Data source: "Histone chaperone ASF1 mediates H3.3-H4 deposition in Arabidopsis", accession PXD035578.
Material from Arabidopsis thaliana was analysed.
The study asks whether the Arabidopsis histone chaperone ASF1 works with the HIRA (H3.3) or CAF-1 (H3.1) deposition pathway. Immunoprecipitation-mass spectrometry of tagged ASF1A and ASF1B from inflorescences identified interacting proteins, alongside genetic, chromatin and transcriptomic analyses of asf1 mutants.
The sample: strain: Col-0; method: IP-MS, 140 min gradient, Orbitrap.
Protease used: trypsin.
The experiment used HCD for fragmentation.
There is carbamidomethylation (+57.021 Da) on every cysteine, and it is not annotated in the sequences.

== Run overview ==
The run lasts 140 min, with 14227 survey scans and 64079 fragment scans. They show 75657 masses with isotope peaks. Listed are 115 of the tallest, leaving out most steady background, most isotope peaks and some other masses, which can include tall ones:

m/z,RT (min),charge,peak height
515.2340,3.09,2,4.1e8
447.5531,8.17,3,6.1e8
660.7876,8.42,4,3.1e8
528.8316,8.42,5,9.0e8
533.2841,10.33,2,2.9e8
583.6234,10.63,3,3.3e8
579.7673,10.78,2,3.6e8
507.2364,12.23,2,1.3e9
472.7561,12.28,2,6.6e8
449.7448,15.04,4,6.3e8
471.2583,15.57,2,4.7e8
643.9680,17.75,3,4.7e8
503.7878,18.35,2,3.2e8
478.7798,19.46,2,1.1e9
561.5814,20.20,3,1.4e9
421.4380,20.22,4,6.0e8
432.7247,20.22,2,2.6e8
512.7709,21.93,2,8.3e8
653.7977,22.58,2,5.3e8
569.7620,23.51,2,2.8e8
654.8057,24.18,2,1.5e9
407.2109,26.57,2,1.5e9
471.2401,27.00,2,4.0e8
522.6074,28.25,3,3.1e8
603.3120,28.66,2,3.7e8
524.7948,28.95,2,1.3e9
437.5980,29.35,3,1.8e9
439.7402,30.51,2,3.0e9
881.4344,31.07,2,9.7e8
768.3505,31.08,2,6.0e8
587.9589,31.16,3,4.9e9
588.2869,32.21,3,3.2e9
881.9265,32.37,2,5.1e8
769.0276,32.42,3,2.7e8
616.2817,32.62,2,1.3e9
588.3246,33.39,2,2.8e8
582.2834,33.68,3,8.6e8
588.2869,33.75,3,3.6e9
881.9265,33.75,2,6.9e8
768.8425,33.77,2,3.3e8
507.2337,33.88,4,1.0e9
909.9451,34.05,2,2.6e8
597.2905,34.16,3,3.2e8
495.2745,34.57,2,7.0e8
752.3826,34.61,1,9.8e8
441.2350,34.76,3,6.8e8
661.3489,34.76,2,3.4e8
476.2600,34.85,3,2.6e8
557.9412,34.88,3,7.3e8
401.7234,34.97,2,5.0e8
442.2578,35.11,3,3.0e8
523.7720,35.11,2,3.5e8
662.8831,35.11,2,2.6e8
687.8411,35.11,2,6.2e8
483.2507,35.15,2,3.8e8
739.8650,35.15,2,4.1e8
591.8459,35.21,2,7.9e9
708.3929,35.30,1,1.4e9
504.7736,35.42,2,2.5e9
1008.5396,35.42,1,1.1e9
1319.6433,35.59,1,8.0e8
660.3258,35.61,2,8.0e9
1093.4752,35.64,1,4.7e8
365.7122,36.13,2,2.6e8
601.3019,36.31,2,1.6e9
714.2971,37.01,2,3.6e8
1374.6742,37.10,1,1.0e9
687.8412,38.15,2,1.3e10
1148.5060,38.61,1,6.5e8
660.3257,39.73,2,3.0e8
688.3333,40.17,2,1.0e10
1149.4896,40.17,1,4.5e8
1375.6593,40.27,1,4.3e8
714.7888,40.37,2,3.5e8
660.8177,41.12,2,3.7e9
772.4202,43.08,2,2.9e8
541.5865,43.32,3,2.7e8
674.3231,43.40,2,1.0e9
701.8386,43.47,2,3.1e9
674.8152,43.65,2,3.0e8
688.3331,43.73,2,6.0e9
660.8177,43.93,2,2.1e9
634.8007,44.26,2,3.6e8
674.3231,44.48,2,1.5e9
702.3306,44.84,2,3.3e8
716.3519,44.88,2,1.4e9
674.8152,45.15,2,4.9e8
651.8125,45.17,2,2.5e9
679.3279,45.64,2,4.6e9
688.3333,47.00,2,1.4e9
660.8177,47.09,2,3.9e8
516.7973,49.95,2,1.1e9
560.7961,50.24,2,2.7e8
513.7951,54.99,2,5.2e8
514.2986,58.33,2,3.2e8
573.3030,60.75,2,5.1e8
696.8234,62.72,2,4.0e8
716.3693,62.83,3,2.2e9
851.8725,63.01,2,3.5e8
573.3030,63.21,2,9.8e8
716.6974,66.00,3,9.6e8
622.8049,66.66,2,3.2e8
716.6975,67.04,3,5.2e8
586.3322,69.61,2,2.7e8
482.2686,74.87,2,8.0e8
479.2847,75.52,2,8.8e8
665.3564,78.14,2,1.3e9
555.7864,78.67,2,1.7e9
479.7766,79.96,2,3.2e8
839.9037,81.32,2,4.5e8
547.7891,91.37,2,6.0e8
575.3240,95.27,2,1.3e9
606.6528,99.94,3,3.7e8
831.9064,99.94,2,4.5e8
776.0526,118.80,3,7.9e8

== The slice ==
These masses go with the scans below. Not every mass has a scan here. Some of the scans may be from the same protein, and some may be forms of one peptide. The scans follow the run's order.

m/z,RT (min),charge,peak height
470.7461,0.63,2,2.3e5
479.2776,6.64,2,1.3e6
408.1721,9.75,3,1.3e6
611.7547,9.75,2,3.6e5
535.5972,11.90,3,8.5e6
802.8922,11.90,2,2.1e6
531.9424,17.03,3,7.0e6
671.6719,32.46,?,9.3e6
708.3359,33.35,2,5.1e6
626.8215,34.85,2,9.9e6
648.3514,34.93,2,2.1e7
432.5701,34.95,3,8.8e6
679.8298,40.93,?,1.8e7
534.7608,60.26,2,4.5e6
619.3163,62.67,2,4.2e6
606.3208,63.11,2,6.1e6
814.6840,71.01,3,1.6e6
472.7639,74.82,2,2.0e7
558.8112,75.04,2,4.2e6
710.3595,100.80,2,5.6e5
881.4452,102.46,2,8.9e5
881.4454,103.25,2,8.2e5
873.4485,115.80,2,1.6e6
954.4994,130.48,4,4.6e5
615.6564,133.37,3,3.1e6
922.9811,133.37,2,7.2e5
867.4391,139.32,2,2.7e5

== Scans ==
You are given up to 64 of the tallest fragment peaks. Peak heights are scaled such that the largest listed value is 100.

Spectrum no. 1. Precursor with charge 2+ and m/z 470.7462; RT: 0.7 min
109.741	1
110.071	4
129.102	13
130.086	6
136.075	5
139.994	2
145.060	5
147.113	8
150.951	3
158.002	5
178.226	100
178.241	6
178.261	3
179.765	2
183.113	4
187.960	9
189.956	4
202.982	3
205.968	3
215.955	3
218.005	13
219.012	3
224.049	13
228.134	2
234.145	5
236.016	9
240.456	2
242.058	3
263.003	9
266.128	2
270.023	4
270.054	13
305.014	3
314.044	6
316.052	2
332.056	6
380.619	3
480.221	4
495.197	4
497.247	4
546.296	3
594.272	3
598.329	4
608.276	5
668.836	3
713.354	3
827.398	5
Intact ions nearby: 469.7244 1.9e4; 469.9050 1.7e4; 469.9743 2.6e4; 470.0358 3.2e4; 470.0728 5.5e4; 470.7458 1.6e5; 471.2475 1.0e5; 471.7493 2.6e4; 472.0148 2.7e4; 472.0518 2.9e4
Candidates, best first:
1. LNDHQVSK	probable, 90%
From: Protein SLOW WALKER 1 (SWA1, O82266)
Identified fragments: Imm-H 110.071, y1-H2O+ 129.102, y1-NH3+ 130.086, y1+ 147.113, b2+ 228.134, y2+ 234.145, b4+ 480.221, y5+ 598.329, b5+ 608.276, y6+ 713.354, y7+ 827.398

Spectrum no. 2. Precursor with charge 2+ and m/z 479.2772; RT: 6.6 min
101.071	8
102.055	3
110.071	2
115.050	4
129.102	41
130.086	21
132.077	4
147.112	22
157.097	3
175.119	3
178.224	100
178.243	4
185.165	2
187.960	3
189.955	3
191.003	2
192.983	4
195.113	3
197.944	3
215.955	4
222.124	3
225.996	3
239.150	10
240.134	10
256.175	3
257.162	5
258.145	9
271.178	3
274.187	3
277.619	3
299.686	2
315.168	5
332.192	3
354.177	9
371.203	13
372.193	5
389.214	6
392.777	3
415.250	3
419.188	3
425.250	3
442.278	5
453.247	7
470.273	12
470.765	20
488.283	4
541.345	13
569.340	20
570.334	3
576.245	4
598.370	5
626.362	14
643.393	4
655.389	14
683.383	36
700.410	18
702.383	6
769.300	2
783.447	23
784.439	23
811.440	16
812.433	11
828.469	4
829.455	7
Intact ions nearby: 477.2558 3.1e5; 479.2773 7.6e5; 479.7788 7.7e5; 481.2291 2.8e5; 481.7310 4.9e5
Candidates, best first:
1. VRDVVGGQK	confident, 99%
From: Protein SLOW WALKER 1 (SWA1, O82266)
Identified fragments: Imm-Q 101.071, int. GG 115.050, y1-H2O+ 129.102, y1-NH3+ 130.086, y1+ 147.112, int. VG 157.097, y4++ 195.113, b2-NH3+ 239.150, b2+ 256.175, y2-H2O+ 257.162, y2-NH3+ 258.145, y3-NH3+ 315.168, y3+ 332.192, b3-NH3+ 354.177, b3+ 371.203, y4-NH3+ 372.193, y4+ 389.214, a4+ 442.278, b4-NH3+ 453.247, b4+ 470.273, parent-NH3++ 470.765, y5+ 488.283, a5+ 541.345, b5+ 569.340, a6+ 598.370, b6+ 626.362, a7+ 655.389, b7+ 683.383, y7+ 702.383, a8+ 783.447, b8+ 811.440

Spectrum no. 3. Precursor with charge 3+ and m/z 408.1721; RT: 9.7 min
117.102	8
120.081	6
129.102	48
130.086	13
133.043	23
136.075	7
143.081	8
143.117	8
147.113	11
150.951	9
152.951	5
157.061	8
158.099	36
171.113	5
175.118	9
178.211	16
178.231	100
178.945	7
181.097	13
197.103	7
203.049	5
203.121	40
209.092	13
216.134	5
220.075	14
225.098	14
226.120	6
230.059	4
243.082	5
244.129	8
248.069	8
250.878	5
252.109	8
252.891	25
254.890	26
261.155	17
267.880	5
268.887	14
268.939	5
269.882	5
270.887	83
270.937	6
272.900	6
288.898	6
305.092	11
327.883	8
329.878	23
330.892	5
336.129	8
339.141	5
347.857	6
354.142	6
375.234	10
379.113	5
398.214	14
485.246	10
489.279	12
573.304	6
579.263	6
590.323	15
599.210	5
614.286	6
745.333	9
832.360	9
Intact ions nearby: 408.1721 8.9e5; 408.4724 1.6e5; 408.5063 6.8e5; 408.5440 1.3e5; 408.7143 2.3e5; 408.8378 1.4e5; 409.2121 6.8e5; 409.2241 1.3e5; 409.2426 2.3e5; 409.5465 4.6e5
Candidates, best first:
1. MVCSMESHNK	confident, 99%
From: Protein SLOW WALKER 1 (SWA1, O82266)
Identified fragments: y1-H2O+ 129.102, y1-NH3+ 130.086, Imm-C(cam) 133.043, y1+ 147.113, a2+ 203.121, y2-NH3+ 244.129, y2+ 261.155, y3+ 398.214, y4+ 485.246, y5+ 614.286, y6+ 745.333, y7+ 832.360

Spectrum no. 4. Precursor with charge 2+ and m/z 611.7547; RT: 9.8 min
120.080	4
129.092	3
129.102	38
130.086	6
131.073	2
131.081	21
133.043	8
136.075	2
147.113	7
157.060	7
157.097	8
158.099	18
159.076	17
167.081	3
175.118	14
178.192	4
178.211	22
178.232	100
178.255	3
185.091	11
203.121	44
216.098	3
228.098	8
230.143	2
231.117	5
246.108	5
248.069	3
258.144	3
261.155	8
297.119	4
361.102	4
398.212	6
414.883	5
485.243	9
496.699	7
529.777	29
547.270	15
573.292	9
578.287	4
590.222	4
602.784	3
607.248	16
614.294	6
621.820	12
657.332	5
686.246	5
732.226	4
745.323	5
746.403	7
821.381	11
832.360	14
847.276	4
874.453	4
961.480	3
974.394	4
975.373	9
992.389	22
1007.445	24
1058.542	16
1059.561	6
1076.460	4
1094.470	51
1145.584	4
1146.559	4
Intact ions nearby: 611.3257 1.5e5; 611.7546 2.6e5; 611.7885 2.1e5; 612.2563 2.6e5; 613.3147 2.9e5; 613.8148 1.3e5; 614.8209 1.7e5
The same neutral mass as scan 3, in a different charge state and at about the same time. Shared peaks include scan 3's y1+, y2+, y3+, y4+, y5+, y6+ and y7+.
Candidates, best first:
1. MVCSMESHNK	confident, 99%
From: Protein SLOW WALKER 1 (SWA1, O82266)
Identified fragments: y1-H2O+ 129.102, y1-NH3+ 130.086, Imm-C(cam) 133.043, y1+ 147.113, a2+ 203.121, b2+ 231.117, y2+ 261.155, y3+ 398.212, y4+ 485.243, y8++ 496.699, y5+ 614.294, y6+ 745.323, y7+ 832.360, y8-H2O+ 974.394, y8-NH3+ 975.373, y8+ 992.389

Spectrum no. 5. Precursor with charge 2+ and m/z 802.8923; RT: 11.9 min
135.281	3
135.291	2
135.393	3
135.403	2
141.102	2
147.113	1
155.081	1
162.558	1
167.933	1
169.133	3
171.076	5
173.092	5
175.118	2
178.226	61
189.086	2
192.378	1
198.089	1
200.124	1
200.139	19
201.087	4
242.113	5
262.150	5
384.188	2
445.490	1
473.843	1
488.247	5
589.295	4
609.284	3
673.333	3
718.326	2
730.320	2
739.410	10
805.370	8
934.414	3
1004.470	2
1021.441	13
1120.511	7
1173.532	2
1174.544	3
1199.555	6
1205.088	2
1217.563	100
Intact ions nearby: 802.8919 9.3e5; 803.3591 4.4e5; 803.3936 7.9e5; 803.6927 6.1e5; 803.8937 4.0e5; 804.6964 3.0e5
Candidates, best first:
1. STAKPVSESETPESR	confident, 99%
From: Protein SLOW WALKER 1 (SWA1, O82266)
Identified fragments: int. TA-H2O 155.081, b2-H2O+ 171.076, int. TA 173.092, y1+ 175.118, b2+ 189.086, int. AK 200.139, b3-H2O+ 242.113, y2+ 262.150, y4+ 488.247, y5+ 589.295, y11++ 609.284, y12++ 673.333, y6+ 718.326, y7+ 805.370, y8+ 934.414, y9+ 1021.441, y10+ 1120.511, y11-H2O+ 1199.555, y11+ 1217.563

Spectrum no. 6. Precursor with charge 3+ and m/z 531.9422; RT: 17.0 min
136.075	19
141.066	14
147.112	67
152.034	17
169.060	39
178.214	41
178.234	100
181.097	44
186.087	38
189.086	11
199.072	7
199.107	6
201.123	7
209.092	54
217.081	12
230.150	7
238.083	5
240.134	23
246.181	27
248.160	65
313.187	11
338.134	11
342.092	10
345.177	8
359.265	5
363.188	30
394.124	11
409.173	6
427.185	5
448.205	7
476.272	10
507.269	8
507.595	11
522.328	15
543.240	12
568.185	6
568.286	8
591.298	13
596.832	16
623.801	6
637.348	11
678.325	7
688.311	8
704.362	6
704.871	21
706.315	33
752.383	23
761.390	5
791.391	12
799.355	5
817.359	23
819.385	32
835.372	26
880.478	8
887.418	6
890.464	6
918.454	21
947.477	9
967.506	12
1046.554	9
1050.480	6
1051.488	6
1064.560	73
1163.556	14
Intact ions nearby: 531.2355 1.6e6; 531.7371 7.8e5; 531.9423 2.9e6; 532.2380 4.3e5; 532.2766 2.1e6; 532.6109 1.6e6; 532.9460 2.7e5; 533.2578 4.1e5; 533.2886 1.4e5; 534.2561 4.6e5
Candidates, best first:
1. GQSEKPSKDDYLVK	confident, 99%
From: Protein SLOW WALKER 1 (SWA1, O82266)
Identified fragments: Imm-Y 136.075, y1+ 147.112, b2-NH3+ 169.060, b2+ 186.087, y2+ 246.181, int. KPS 313.187, int. SEK 345.177, y3+ 359.265, int. DDY 394.124, y4+ 522.328, int. PSKDD 543.240, y10++ 596.832, y5+ 637.348, y12++ 704.871, y6+ 752.383, y7+ 880.478, y8+ 967.506, y9-H2O+ 1046.554, y9+ 1064.560
Likely also present: EPEDDIDTK [z=2] - y2+ 248.160, y3+ 363.188, y4+ 476.272, y5+ 591.298, y7+ 835.372

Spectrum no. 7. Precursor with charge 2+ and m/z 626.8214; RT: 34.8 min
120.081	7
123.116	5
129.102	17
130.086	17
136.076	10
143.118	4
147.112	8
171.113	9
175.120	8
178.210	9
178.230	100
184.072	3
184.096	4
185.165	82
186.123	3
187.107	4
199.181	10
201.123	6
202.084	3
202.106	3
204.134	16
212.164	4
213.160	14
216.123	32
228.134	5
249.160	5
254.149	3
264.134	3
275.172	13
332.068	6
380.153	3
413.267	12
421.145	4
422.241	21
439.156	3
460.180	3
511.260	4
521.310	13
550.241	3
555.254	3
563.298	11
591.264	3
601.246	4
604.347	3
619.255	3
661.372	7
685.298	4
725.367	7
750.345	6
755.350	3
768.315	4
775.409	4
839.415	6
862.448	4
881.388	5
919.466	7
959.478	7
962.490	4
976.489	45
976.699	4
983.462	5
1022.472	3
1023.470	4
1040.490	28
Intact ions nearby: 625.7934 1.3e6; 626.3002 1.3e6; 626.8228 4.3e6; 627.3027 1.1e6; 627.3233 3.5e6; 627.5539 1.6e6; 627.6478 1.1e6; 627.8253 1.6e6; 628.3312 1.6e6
Candidates, best first:
1. VIGGSNGM(ox)VFAGK	confident, 99%
From: Protein SLOW WALKER 1 (SWA1, O82266)
Identified fragments: Imm-F 120.081, y1-H2O+ 129.102, y1-NH3+ 130.086, y1+ 147.112, int. GGS-H2O 184.072, a2+ 185.165, y2-H2O+ 186.123, y2-NH3+ 187.107, int. GGS 202.084, y2+ 204.134, b2+ 213.160, int. IGG 228.134, y3+ 275.172, y4+ 422.241, y5+ 521.310, y6-CH4SO+ 604.347, y7-CH4SO+ 661.372, y7+ 725.367, y8-CH4SO+ 775.409, y8+ 839.415, y9-CH4SO+ 862.448, y10-CH4SO+ 919.466, y11-CH4SO+ 976.489, y10+ 983.462, y11-H2O+ 1022.472, y11-H2O+ isotope 1023.470, y11+ 1040.490

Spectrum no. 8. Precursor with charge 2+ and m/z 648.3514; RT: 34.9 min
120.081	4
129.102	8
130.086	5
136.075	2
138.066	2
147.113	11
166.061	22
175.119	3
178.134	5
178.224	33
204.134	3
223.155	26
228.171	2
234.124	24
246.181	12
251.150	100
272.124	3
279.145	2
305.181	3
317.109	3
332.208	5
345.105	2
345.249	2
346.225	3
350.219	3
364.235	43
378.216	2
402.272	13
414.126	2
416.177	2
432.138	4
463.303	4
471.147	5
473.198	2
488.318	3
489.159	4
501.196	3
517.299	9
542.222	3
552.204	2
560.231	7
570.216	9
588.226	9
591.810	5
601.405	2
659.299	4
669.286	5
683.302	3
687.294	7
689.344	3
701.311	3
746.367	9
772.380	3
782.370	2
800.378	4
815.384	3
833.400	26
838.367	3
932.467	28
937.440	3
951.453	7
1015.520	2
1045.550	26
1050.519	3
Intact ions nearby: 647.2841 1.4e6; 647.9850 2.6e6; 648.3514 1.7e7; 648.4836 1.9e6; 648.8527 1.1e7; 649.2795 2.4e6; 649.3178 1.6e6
Candidates, best first:
1. LHLVSGGDDGVVK	confident, 99%
From: Protein SLOW WALKER 1 (SWA1, O82266)
Identified fragments: y1-H2O+ 129.102, y1-NH3+ 130.086, y1+ 147.113, a2+ 223.155, y2-H2O+ 228.171, y2+ 246.181, b2+ 251.150, int. DGV 272.124, int. SGGD 317.109, int. GGDD 345.105, y3+ 345.249, b3-H2O+ 346.225, int. HLV 350.219, b3+ 364.235, y4+ 402.272, b4+ 463.303, y5+ 517.299, y12++ 591.810, y7+ 689.344, y8+ 746.367, y9-H2O+ 815.384, y9+ 833.400, y10+ 932.467, b10+ 951.453, y11+ 1045.550, b11+ 1050.519

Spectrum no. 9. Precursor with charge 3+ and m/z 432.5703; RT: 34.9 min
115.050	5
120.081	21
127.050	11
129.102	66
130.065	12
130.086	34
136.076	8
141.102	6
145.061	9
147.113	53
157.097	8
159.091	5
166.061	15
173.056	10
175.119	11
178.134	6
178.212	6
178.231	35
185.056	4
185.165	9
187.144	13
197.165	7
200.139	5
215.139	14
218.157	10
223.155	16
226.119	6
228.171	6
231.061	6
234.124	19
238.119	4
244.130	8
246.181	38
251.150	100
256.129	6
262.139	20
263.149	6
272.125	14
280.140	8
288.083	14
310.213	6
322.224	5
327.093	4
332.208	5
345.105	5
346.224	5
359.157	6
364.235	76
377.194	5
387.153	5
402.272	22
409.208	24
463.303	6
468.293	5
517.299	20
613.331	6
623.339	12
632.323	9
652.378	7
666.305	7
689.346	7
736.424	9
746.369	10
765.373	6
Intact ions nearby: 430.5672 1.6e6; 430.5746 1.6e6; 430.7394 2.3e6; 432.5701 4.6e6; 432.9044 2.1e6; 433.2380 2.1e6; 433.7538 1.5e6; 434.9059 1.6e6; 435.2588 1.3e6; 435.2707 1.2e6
The same neutral mass as scan 8, in a different charge state and at about the same time. The peaks in common include that scan's b3+, b4+, y1+, y2+, y4+, y5+, y7+ and y8+.
Candidates, best first:
1. LHLVSGGDDGVVK	confident, 99%
From: Protein SLOW WALKER 1 (SWA1, O82266)
Identified fragments: int. GG 115.050, int. SG-H2O 127.050, y1-H2O+ 129.102, y1-NH3+ 130.086, int. SG 145.061, y1+ 147.113, int. GV 157.097, int. GD 173.056, a2+ 223.155, int. VSG-H2O 226.119, y2-H2O+ 228.171, int. DD 231.061, int. VSG 244.130, y2+ 246.181, b2+ 251.150, int. DGV 272.125, int. GDD 288.083, int. GGDD 345.105, b3-H2O+ 346.224, b3+ 364.235, int. DDGV 387.153, y4+ 402.272, b4+ 463.303, y5+ 517.299, y6+ 632.323, y7+ 689.346, y8+ 746.369

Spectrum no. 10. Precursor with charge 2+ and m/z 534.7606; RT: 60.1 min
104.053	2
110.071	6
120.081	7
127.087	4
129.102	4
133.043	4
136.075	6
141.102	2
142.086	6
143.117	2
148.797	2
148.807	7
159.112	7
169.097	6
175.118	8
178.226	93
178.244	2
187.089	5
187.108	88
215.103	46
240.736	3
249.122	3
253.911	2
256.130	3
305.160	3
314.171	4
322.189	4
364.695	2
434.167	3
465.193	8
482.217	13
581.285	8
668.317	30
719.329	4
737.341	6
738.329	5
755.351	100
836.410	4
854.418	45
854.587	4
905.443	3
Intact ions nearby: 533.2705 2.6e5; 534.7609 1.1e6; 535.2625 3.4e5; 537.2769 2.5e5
Candidates, best first:
1. DVVSSVCFR	confident, 99%
From: Protein SLOW WALKER 1 (SWA1, O82266)
Identified fragments: Imm-F 120.081, Imm-C(cam) 133.043, y1+ 175.118, a2+ 187.108, b2+ 215.103, y2-NH3+ 305.160, b3+ 314.171, y2+ 322.189, int. SSVC 434.167, y3-NH3+ 465.193, y3+ 482.217, y4+ 581.285, y5+ 668.317, y6-H2O+ 737.341, y6-NH3+ 738.329, y6+ 755.351, y7-H2O+ 836.410, y7+ 854.418

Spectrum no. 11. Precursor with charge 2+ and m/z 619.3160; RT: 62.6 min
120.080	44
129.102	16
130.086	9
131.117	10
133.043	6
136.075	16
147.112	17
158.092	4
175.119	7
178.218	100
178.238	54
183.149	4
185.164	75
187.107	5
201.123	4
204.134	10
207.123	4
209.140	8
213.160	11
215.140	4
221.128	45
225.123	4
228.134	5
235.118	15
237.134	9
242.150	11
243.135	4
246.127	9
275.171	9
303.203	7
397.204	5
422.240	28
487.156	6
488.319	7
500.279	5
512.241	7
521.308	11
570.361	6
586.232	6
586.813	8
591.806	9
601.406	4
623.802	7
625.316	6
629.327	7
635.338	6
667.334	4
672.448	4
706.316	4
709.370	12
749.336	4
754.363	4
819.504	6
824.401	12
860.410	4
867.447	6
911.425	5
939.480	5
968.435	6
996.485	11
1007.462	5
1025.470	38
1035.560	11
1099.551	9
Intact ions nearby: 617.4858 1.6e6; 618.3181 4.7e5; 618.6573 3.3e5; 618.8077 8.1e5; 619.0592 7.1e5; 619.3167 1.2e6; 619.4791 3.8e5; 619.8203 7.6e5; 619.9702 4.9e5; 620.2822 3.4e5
Relative to scan 7, this peptide measures about 15.01 Da lighter. The peaks in common include scan 7's b2+, y1+, y2+, y3+, y4+ and y5+. Moved by the same mass: scan 7's y8+ to 824.401, y11+ to 1025.470.
Candidates, best first:
1. VIGGSN(deam)GMVFAGK	confident, 98%
From: Protein SLOW WALKER 1 (SWA1, O82266)
Identified fragments: Imm-F 120.080, y1-H2O+ 129.102, y1-NH3+ 130.086, y1+ 147.112, a2+ 185.164, y2-NH3+ 187.107, y2+ 204.134, b2+ 213.160, int. IGG 228.134, y3+ 275.171, y4+ 422.240, y5+ 521.308, y7+ 709.370, y8+ 824.401, y9+ 911.425, y11-H2O+ 1007.462, y11+ 1025.470

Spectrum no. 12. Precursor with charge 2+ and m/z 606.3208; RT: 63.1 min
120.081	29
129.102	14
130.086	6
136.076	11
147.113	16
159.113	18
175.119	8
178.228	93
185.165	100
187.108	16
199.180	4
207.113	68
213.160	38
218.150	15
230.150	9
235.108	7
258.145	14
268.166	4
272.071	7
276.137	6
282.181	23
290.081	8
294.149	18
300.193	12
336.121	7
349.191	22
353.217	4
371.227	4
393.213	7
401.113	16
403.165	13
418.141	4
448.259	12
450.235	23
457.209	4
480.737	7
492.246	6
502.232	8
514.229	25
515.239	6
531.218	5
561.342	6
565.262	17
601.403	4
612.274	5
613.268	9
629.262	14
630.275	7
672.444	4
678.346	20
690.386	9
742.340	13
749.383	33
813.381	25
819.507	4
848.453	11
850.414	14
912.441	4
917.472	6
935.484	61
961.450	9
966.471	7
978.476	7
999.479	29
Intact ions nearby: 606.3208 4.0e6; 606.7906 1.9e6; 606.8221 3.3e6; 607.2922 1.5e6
Candidates, best first:
1. LVSVALDGYM(ox)K	confident, 99%
From: Protein SLOW WALKER 1 (SWA1, O82266)
Identified fragments: y1-H2O+ 129.102, y1-NH3+ 130.086, Imm-Y 136.076, y1+ 147.113, a2+ 185.165, b2+ 213.160, y2-CH4SO+ 230.150, int. SVA 258.145, y2-H2O+ 276.137, b3-H2O+ 282.181, y2+ 294.149, b3+ 300.193, int. DGY 336.121, int. SVAL 371.227, y3-CH4SO+ 393.213, y4-CH4SO+ 450.235, y3+ 457.209, y4+ 514.229, y5-CH4SO+ 565.262, y5+ 629.262, y6-CH4SO+ 678.346, y6+ 742.340, y7-CH4SO+ 749.383, y7+ 813.381, y8-CH4SO+ 848.453, y8+ 912.441, y9-CH4SO+ 935.484, y9+ 999.479

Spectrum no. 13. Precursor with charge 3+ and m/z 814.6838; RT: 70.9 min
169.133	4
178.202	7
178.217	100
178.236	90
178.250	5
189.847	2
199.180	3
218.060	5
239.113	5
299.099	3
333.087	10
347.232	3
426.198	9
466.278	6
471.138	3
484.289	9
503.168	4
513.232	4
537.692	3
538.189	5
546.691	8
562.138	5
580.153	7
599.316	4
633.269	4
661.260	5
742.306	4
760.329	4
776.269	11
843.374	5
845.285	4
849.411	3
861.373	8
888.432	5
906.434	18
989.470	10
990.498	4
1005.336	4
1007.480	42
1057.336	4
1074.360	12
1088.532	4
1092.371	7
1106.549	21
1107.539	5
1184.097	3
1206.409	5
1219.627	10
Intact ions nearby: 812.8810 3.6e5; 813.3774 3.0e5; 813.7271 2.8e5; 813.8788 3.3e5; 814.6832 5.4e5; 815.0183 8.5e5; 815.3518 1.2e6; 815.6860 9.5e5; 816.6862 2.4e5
Candidates, best first:
1. CGDCSPVNDSMLVTGSYDHTVK	confident, 99%
From: Protein SLOW WALKER 1 (SWA1, O82266)
Identified fragments: b2+ 218.060, b3+ 333.087, y3+ 347.232, int. PVND 426.198, y4-H2O+ 466.278, y4+ 484.289, int. PVNDS 513.232, b5-H2O+ 562.138, b5+ 580.153, y5+ 599.316, b7+ 776.269, y7+ 849.411, y8+ 906.434, y9-H2O+ 989.470, b9+ 1005.336, y9+ 1007.480, b10-H2O+ 1074.360, y10-H2O+ 1088.532, b10+ 1092.371, y10+ 1106.549, y11+ 1219.627

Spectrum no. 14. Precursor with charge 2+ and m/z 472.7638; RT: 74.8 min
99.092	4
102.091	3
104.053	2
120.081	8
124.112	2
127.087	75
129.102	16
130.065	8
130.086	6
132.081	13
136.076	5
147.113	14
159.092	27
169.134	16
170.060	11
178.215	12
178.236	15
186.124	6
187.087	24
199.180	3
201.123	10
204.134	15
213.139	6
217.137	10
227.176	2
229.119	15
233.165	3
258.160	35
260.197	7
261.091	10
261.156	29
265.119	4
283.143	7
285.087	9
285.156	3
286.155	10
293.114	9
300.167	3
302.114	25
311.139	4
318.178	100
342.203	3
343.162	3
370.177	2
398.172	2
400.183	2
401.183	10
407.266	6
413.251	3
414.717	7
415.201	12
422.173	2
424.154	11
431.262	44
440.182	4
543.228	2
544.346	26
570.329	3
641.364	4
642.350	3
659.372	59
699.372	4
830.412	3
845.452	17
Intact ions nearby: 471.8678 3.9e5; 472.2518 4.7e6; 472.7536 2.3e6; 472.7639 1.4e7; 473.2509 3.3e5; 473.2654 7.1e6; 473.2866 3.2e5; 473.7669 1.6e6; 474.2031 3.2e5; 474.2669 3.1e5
Candidates, best first:
1. VWDLIGGGK	confident, 99%
From: Protein SLOW WALKER 1 (SWA1, O82266)
Identified fragments: y1-H2O+ 129.102, y1-NH3+ 130.086, y1+ 147.113, Imm-W 159.092, y2-H2O+ 186.124, int. LI-CO 199.180, int. DL-CO 201.123, y2+ 204.134, int. LI 227.176, int. DL 229.119, a2+ 258.160, y3+ 261.156, int. IGGG 285.156, b2+ 286.155, y4-H2O+ 300.167, int. WD 302.114, y4+ 318.178, int. DLI 342.203, b3+ 401.183, y8-NH3++ 414.717, int. WDL 415.201, y5+ 431.262, y6+ 544.346, y7-H2O+ 641.364, y7-NH3+ 642.350, y7+ 659.372, y8+ 845.452

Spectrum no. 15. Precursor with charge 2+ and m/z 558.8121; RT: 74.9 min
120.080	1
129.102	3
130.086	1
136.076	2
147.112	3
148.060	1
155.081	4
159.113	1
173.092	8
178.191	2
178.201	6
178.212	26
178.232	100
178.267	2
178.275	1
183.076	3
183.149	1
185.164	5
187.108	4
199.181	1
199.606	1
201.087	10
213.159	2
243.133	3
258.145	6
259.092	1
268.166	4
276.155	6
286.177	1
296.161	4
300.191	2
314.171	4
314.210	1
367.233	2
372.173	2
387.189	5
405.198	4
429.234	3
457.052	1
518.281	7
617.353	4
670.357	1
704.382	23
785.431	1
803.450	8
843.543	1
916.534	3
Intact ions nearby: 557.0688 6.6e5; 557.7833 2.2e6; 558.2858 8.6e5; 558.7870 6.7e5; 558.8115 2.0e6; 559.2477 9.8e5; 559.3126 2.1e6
Candidates, best first:
1. EALVSVLEEK	confident, 99%
From: Protein SLOW WALKER 1 (SWA1, O82266)
Identified fragments: y1-H2O+ 129.102, y1-NH3+ 130.086, y1+ 147.112, a2+ 173.092, b2-H2O+ 183.076, b2+ 201.087, y2-H2O+ 258.145, y2+ 276.155, a3+ 286.177, b3-H2O+ 296.161, int. LVS 300.191, b3+ 314.171, int. LEE 372.173, y3-H2O+ 387.189, y3+ 405.198, int. SVLE 429.234, y4+ 518.281, y5+ 617.353, y6+ 704.382, y7+ 803.450, y8+ 916.534

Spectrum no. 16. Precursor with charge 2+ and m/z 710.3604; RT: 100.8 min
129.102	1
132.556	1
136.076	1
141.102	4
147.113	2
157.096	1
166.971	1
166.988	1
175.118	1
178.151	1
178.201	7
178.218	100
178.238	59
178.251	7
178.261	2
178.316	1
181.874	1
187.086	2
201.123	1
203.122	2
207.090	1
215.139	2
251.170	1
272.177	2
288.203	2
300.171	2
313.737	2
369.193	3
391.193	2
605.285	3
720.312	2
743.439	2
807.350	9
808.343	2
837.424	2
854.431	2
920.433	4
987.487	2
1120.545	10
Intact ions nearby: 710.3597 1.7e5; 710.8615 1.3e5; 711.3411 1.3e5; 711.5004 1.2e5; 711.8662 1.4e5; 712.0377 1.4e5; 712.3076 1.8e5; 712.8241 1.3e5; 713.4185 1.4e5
Candidates, best first:
1. LWSLISDVDESR	probable, 90%
From: Protein SLOW WALKER 1 (SWA1, O82266)
Identified fragments: y1+ 175.118, a2+ 272.177, b2+ 300.171, b3-H2O+ 369.193, y3+ 391.193, y5+ 605.285, y6+ 720.312, y7+ 807.350, y8+ 920.433, y10+ 1120.545

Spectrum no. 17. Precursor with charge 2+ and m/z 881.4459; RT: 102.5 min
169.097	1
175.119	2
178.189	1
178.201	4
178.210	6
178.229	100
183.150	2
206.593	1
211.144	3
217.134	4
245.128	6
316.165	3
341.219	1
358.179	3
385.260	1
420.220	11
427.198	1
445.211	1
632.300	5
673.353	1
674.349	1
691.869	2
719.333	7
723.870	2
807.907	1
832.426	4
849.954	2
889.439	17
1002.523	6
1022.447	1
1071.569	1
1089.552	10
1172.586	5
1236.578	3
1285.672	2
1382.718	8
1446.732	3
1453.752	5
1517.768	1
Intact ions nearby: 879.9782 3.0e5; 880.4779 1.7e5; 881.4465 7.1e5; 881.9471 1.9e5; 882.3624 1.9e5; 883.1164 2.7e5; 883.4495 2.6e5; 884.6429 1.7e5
Candidates, best first:
1. FPAPLM(ox)SLGLSPDGSTR	confident, 99%
From: Protein SLOW WALKER 1 (SWA1, O82266)
Identified fragments: y1+ 175.119, a2+ 217.134, b2+ 245.128, b3+ 316.165, int. PLM(ox) 358.179, y4+ 420.220, int. PLM(ox)S 445.211, y6+ 632.300, y14-CH4SO++ 691.869, y7+ 719.333, y14++ 723.870, y16++ 807.907, y8+ 832.426, y9+ 889.439, y10+ 1002.523, y11+ 1089.552, y12-CH4SO+ 1172.586, y12+ 1236.578, y13-CH4SO+ 1285.672, y14+ 1446.732, y15+ 1517.768

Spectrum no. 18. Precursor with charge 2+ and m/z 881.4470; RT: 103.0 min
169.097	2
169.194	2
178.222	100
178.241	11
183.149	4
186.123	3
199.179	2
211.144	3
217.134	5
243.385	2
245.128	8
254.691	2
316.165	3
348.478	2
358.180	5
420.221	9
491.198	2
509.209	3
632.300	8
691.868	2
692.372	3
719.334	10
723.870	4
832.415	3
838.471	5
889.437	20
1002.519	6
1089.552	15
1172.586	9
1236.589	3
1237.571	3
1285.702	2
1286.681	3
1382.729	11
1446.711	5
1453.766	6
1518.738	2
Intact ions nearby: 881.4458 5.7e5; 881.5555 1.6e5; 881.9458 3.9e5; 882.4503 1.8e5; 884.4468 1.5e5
Same precursor as scan 17 and at about the same time. Recurring here: that scan's y7+, y8+, y9+, y10+, y11+, y12+, y14+ and y14++.
Candidates, best first:
1. FPAPLM(ox)SLGLSPDGSTR	confident, 99%
From: Protein SLOW WALKER 1 (SWA1, O82266)
Identified fragments: a2+ 217.134, b2+ 245.128, b3+ 316.165, int. PLM(ox) 358.180, y4+ 420.221, y6+ 632.300, y14-CH4SO++ 691.868, y14-CH4SO++ isotope 692.372, y7+ 719.334, y14++ 723.870, y8+ 832.415, y9+ 889.437, y10+ 1002.519, y11+ 1089.552, y12-CH4SO+ 1172.586, y12+ 1236.589, y14-CH4SO+ 1382.729, y14+ 1446.711, y15-CH4SO+ 1453.766

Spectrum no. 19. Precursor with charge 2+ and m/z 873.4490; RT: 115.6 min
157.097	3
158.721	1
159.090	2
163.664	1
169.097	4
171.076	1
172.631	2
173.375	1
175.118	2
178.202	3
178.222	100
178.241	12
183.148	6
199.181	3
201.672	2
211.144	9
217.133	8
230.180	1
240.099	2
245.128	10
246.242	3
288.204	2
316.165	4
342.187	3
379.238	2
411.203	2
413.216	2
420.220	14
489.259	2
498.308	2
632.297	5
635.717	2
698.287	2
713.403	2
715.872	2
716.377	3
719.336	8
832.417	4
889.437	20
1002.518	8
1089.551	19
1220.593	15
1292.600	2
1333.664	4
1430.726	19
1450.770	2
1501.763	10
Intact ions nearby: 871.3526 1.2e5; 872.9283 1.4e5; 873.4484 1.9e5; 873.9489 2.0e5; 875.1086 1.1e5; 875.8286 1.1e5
Compared with scan 17, the neutral mass is about 15.99 Da lighter. Recurring here: scan 17's y1+, y4+, y6+, y7+, y8+, y9+, y10+ and y11+. Shifted by that mass, divided by the ion's charge: that scan's y12+ to 1220.593, y14+ to 1430.726, y14++ to 715.872, y15+ to 1501.763.
Candidates, best first:
1. FPAPLMSLGLSPDGSTR	confident, 99%
From: Protein SLOW WALKER 1 (SWA1, O82266)
Identified fragments: int. PA 169.097, y1+ 175.118, int. PL-CO 183.148, int. PL 211.144, a2+ 217.133, b2+ 245.128, b3+ 316.165, int. PLM 342.187, b4+ 413.216, y4+ 420.220, y6+ 632.297, y14++ 715.872, y14++ isotope 716.377, y7+ 719.336, y8+ 832.417, y9+ 889.437, y10+ 1002.518, y11+ 1089.551, y12+ 1220.593, y13+ 1333.664, y14+ 1430.726, y15+ 1501.763

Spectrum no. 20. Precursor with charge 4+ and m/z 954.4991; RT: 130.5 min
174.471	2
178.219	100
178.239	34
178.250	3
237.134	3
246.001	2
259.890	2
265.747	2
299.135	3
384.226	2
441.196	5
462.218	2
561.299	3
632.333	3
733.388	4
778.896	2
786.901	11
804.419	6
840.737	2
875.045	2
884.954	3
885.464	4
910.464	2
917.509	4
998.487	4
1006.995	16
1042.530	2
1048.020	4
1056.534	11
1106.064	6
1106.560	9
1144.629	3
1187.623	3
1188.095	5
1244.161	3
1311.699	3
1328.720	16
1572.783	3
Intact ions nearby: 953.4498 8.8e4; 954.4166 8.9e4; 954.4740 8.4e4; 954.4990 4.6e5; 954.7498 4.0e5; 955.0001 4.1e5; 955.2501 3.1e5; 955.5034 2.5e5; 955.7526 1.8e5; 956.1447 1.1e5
Candidates, best first:
1. VHTSNWIAEINHGLPVEDVVYLPSGGLIATAGGNSVK	probable, 90%
From: Protein SLOW WALKER 1 (SWA1, O82266)
Identified fragments: b2+ 237.134, int. PSGG 299.135, int. PVED 441.196, y6+ 561.299, y7+ 632.333, y8+ 733.388, b14++ 786.901, y9+ 804.419, b16++ 884.954, b16++ isotope 885.464, y10+ 917.509, b18-NH3++ 998.487, b18++ 1006.995, b19-NH3++ 1048.020, b19++ 1056.534, b20++ 1106.064, b20++ isotope 1106.560, y13+ 1144.629, b22++ 1244.161, y15-NH3+ 1311.699, y15+ 1328.720, b14+ 1572.783

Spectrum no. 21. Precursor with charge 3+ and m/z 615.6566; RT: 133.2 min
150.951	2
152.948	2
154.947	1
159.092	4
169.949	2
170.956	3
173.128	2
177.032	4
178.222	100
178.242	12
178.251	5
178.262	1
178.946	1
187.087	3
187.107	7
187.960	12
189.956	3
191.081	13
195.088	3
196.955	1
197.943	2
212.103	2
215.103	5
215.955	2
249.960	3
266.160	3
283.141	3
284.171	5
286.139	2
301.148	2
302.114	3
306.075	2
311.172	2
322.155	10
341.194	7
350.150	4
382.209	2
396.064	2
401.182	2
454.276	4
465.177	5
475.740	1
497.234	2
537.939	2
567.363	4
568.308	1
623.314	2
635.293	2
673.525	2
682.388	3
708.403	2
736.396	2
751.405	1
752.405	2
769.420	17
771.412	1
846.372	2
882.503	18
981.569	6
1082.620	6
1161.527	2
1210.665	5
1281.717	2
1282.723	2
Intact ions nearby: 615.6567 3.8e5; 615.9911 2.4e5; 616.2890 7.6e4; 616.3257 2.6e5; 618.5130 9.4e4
Candidates, best first:
1. YWDVAGATVISDLLGHK	confident, 99%
From: Protein SLOW WALKER 1 (SWA1, O82266)
Identified fragments: Imm-W 159.092, y2-H2O+ 266.160, y2+ 284.171, int. DVA 286.139, int. AGAT 301.148, a2+ 322.155, y3+ 341.194, b2+ 350.150, int. WDV 401.182, y4+ 454.276, b3+ 465.177, y5+ 567.363, y6+ 682.388, y7-H2O+ 751.405, y7+ 769.420, b8-H2O+ 846.372, y8+ 882.503, y9+ 981.569, y10+ 1082.620, y13+ 1281.717, y13+ isotope 1282.723

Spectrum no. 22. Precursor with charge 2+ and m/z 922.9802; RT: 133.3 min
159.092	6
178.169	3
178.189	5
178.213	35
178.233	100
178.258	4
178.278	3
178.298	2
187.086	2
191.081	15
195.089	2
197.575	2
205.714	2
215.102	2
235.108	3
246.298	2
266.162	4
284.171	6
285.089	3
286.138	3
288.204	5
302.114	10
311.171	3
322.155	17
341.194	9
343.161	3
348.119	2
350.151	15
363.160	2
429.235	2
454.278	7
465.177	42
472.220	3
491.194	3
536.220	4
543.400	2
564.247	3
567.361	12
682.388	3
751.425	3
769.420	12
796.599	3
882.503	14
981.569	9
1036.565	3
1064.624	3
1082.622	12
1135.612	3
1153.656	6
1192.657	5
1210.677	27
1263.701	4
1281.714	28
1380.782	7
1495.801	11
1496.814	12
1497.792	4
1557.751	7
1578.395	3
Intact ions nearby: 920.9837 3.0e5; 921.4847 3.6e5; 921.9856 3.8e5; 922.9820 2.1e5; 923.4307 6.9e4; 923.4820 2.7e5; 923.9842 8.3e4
The same neutral mass as scan 21, in a different charge state and at about the same time. The peaks in common include that scan's y4+, y5+, y6+, y7+, y8+, y9+, y10+ and y13+.
Candidates, best first:
1. YWDVAGATVISDLLGHK	confident, 99%
From: Protein SLOW WALKER 1 (SWA1, O82266)
Identified fragments: Imm-W 159.092, int. GH 195.089, int. DV 215.102, y2-H2O+ 266.162, y2+ 284.171, int. DVA 286.138, int. WD 302.114, a2+ 322.155, y3+ 341.194, int. DVAG 343.161, b2+ 350.151, int. ISDL 429.235, y4+ 454.278, b3+ 465.177, int. WDVA 472.220, b4+ 564.247, y5+ 567.361, y6+ 682.388, y7+ 769.420, y8+ 882.503, y9+ 981.569, y10-H2O+ 1064.624, y10+ 1082.622, y11+ 1153.656, y12-H2O+ 1192.657, y12+ 1210.677, y13-H2O+ 1263.701, y13+ 1281.714, y14+ 1380.782, y15+ 1495.801, y15+ isotope 1496.814

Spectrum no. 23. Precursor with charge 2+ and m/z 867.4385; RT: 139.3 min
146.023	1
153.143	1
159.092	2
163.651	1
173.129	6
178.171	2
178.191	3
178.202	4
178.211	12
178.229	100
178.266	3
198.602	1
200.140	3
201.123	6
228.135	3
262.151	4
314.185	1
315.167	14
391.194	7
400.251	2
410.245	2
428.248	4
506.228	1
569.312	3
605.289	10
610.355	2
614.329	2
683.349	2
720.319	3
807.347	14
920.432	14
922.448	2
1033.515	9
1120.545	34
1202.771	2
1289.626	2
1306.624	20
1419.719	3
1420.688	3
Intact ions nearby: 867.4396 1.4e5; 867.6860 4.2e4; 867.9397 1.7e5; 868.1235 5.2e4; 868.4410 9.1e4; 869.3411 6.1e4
Relative to scan 16, the neutral mass is about 314.16 Da heavier. Shared peaks include that scan's y3+, y5+, y6+, y7+, y8+ and y10+. Moved by the same mass: scan 16's b2+ to 614.329 (b5+ here).
Candidates, best first:
1. SLNLWSLISDVDESR	confident, 99%
From: Protein SLOW WALKER 1 (SWA1, O82266)
Identified fragments: Imm-W 159.092, a2+ 173.129, int. LN-CO 200.140, b2+ 201.123, int. LN 228.135, y2+ 262.151, b3+ 315.167, y3+ 391.194, b4-H2O+ 410.245, b4+ 428.248, y5+ 605.289, b5+ 614.329, b6-H2O+ 683.349, y6+ 720.319, y7+ 807.347, y8+ 920.432, y9+ 1033.515, y10+ 1120.545, y11+ 1306.624, y12+ 1419.719

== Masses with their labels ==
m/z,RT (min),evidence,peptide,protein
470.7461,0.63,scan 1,LNDHQVSK,SWA1
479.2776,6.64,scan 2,VRDVVGGQK,SWA1
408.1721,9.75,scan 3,MVCSMESHNK,SWA1
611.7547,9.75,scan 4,MVCSMESHNK,SWA1
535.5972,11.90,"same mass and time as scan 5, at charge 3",STAKPVSESETPESR,SWA1
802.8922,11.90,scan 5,STAKPVSESETPESR,SWA1
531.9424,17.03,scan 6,GQSEKPSKDDYLVK,SWA1
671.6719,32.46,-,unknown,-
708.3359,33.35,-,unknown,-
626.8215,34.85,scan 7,VIGGSNGM(ox)VFAGK,SWA1
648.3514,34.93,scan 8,LHLVSGGDDGVVK,SWA1
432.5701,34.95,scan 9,LHLVSGGDDGVVK,SWA1
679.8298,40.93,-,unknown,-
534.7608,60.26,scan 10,DVVSSVCFR,SWA1
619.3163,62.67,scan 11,VIGGSN(deam)GMVFAGK,SWA1
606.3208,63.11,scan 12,LVSVALDGYM(ox)K,SWA1
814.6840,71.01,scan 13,CGDCSPVNDSMLVTGSYDHTVK,SWA1
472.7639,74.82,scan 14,VWDLIGGGK,SWA1
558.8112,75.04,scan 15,EALVSVLEEK,SWA1
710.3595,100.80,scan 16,LWSLISDVDESR,SWA1
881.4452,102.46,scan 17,FPAPLM(ox)SLGLSPDGSTR,SWA1
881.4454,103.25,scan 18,FPAPLM(ox)SLGLSPDGSTR,SWA1
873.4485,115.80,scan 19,FPAPLMSLGLSPDGSTR,SWA1
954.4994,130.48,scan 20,VHTSNWIAEINHGLPVEDVVYLPSGGLIATAGGNSVK,SWA1
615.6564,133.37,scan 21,YWDVAGATVISDLLGHK,SWA1
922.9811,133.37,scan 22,YWDVAGATVISDLLGHK,SWA1
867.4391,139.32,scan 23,SLNLWSLISDVDESR,SWA1

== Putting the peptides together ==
- Scans 1, 2, 3, 4, 5, 6, 7, 8, 9, 10, 11, 12, 13, 14, 15, 16, 17, 18, 19, 20, 21, 22 and 23: 17 peptides of Protein SLOW WALKER 1 (SWA1, O82266). These scans cover residues 9-16, 24-38, 94-102, 149-178, 183-204, 210-265, 282-292, 307-336, 339-347, 349-363, 378-391 and 412-421 of its 530 residues.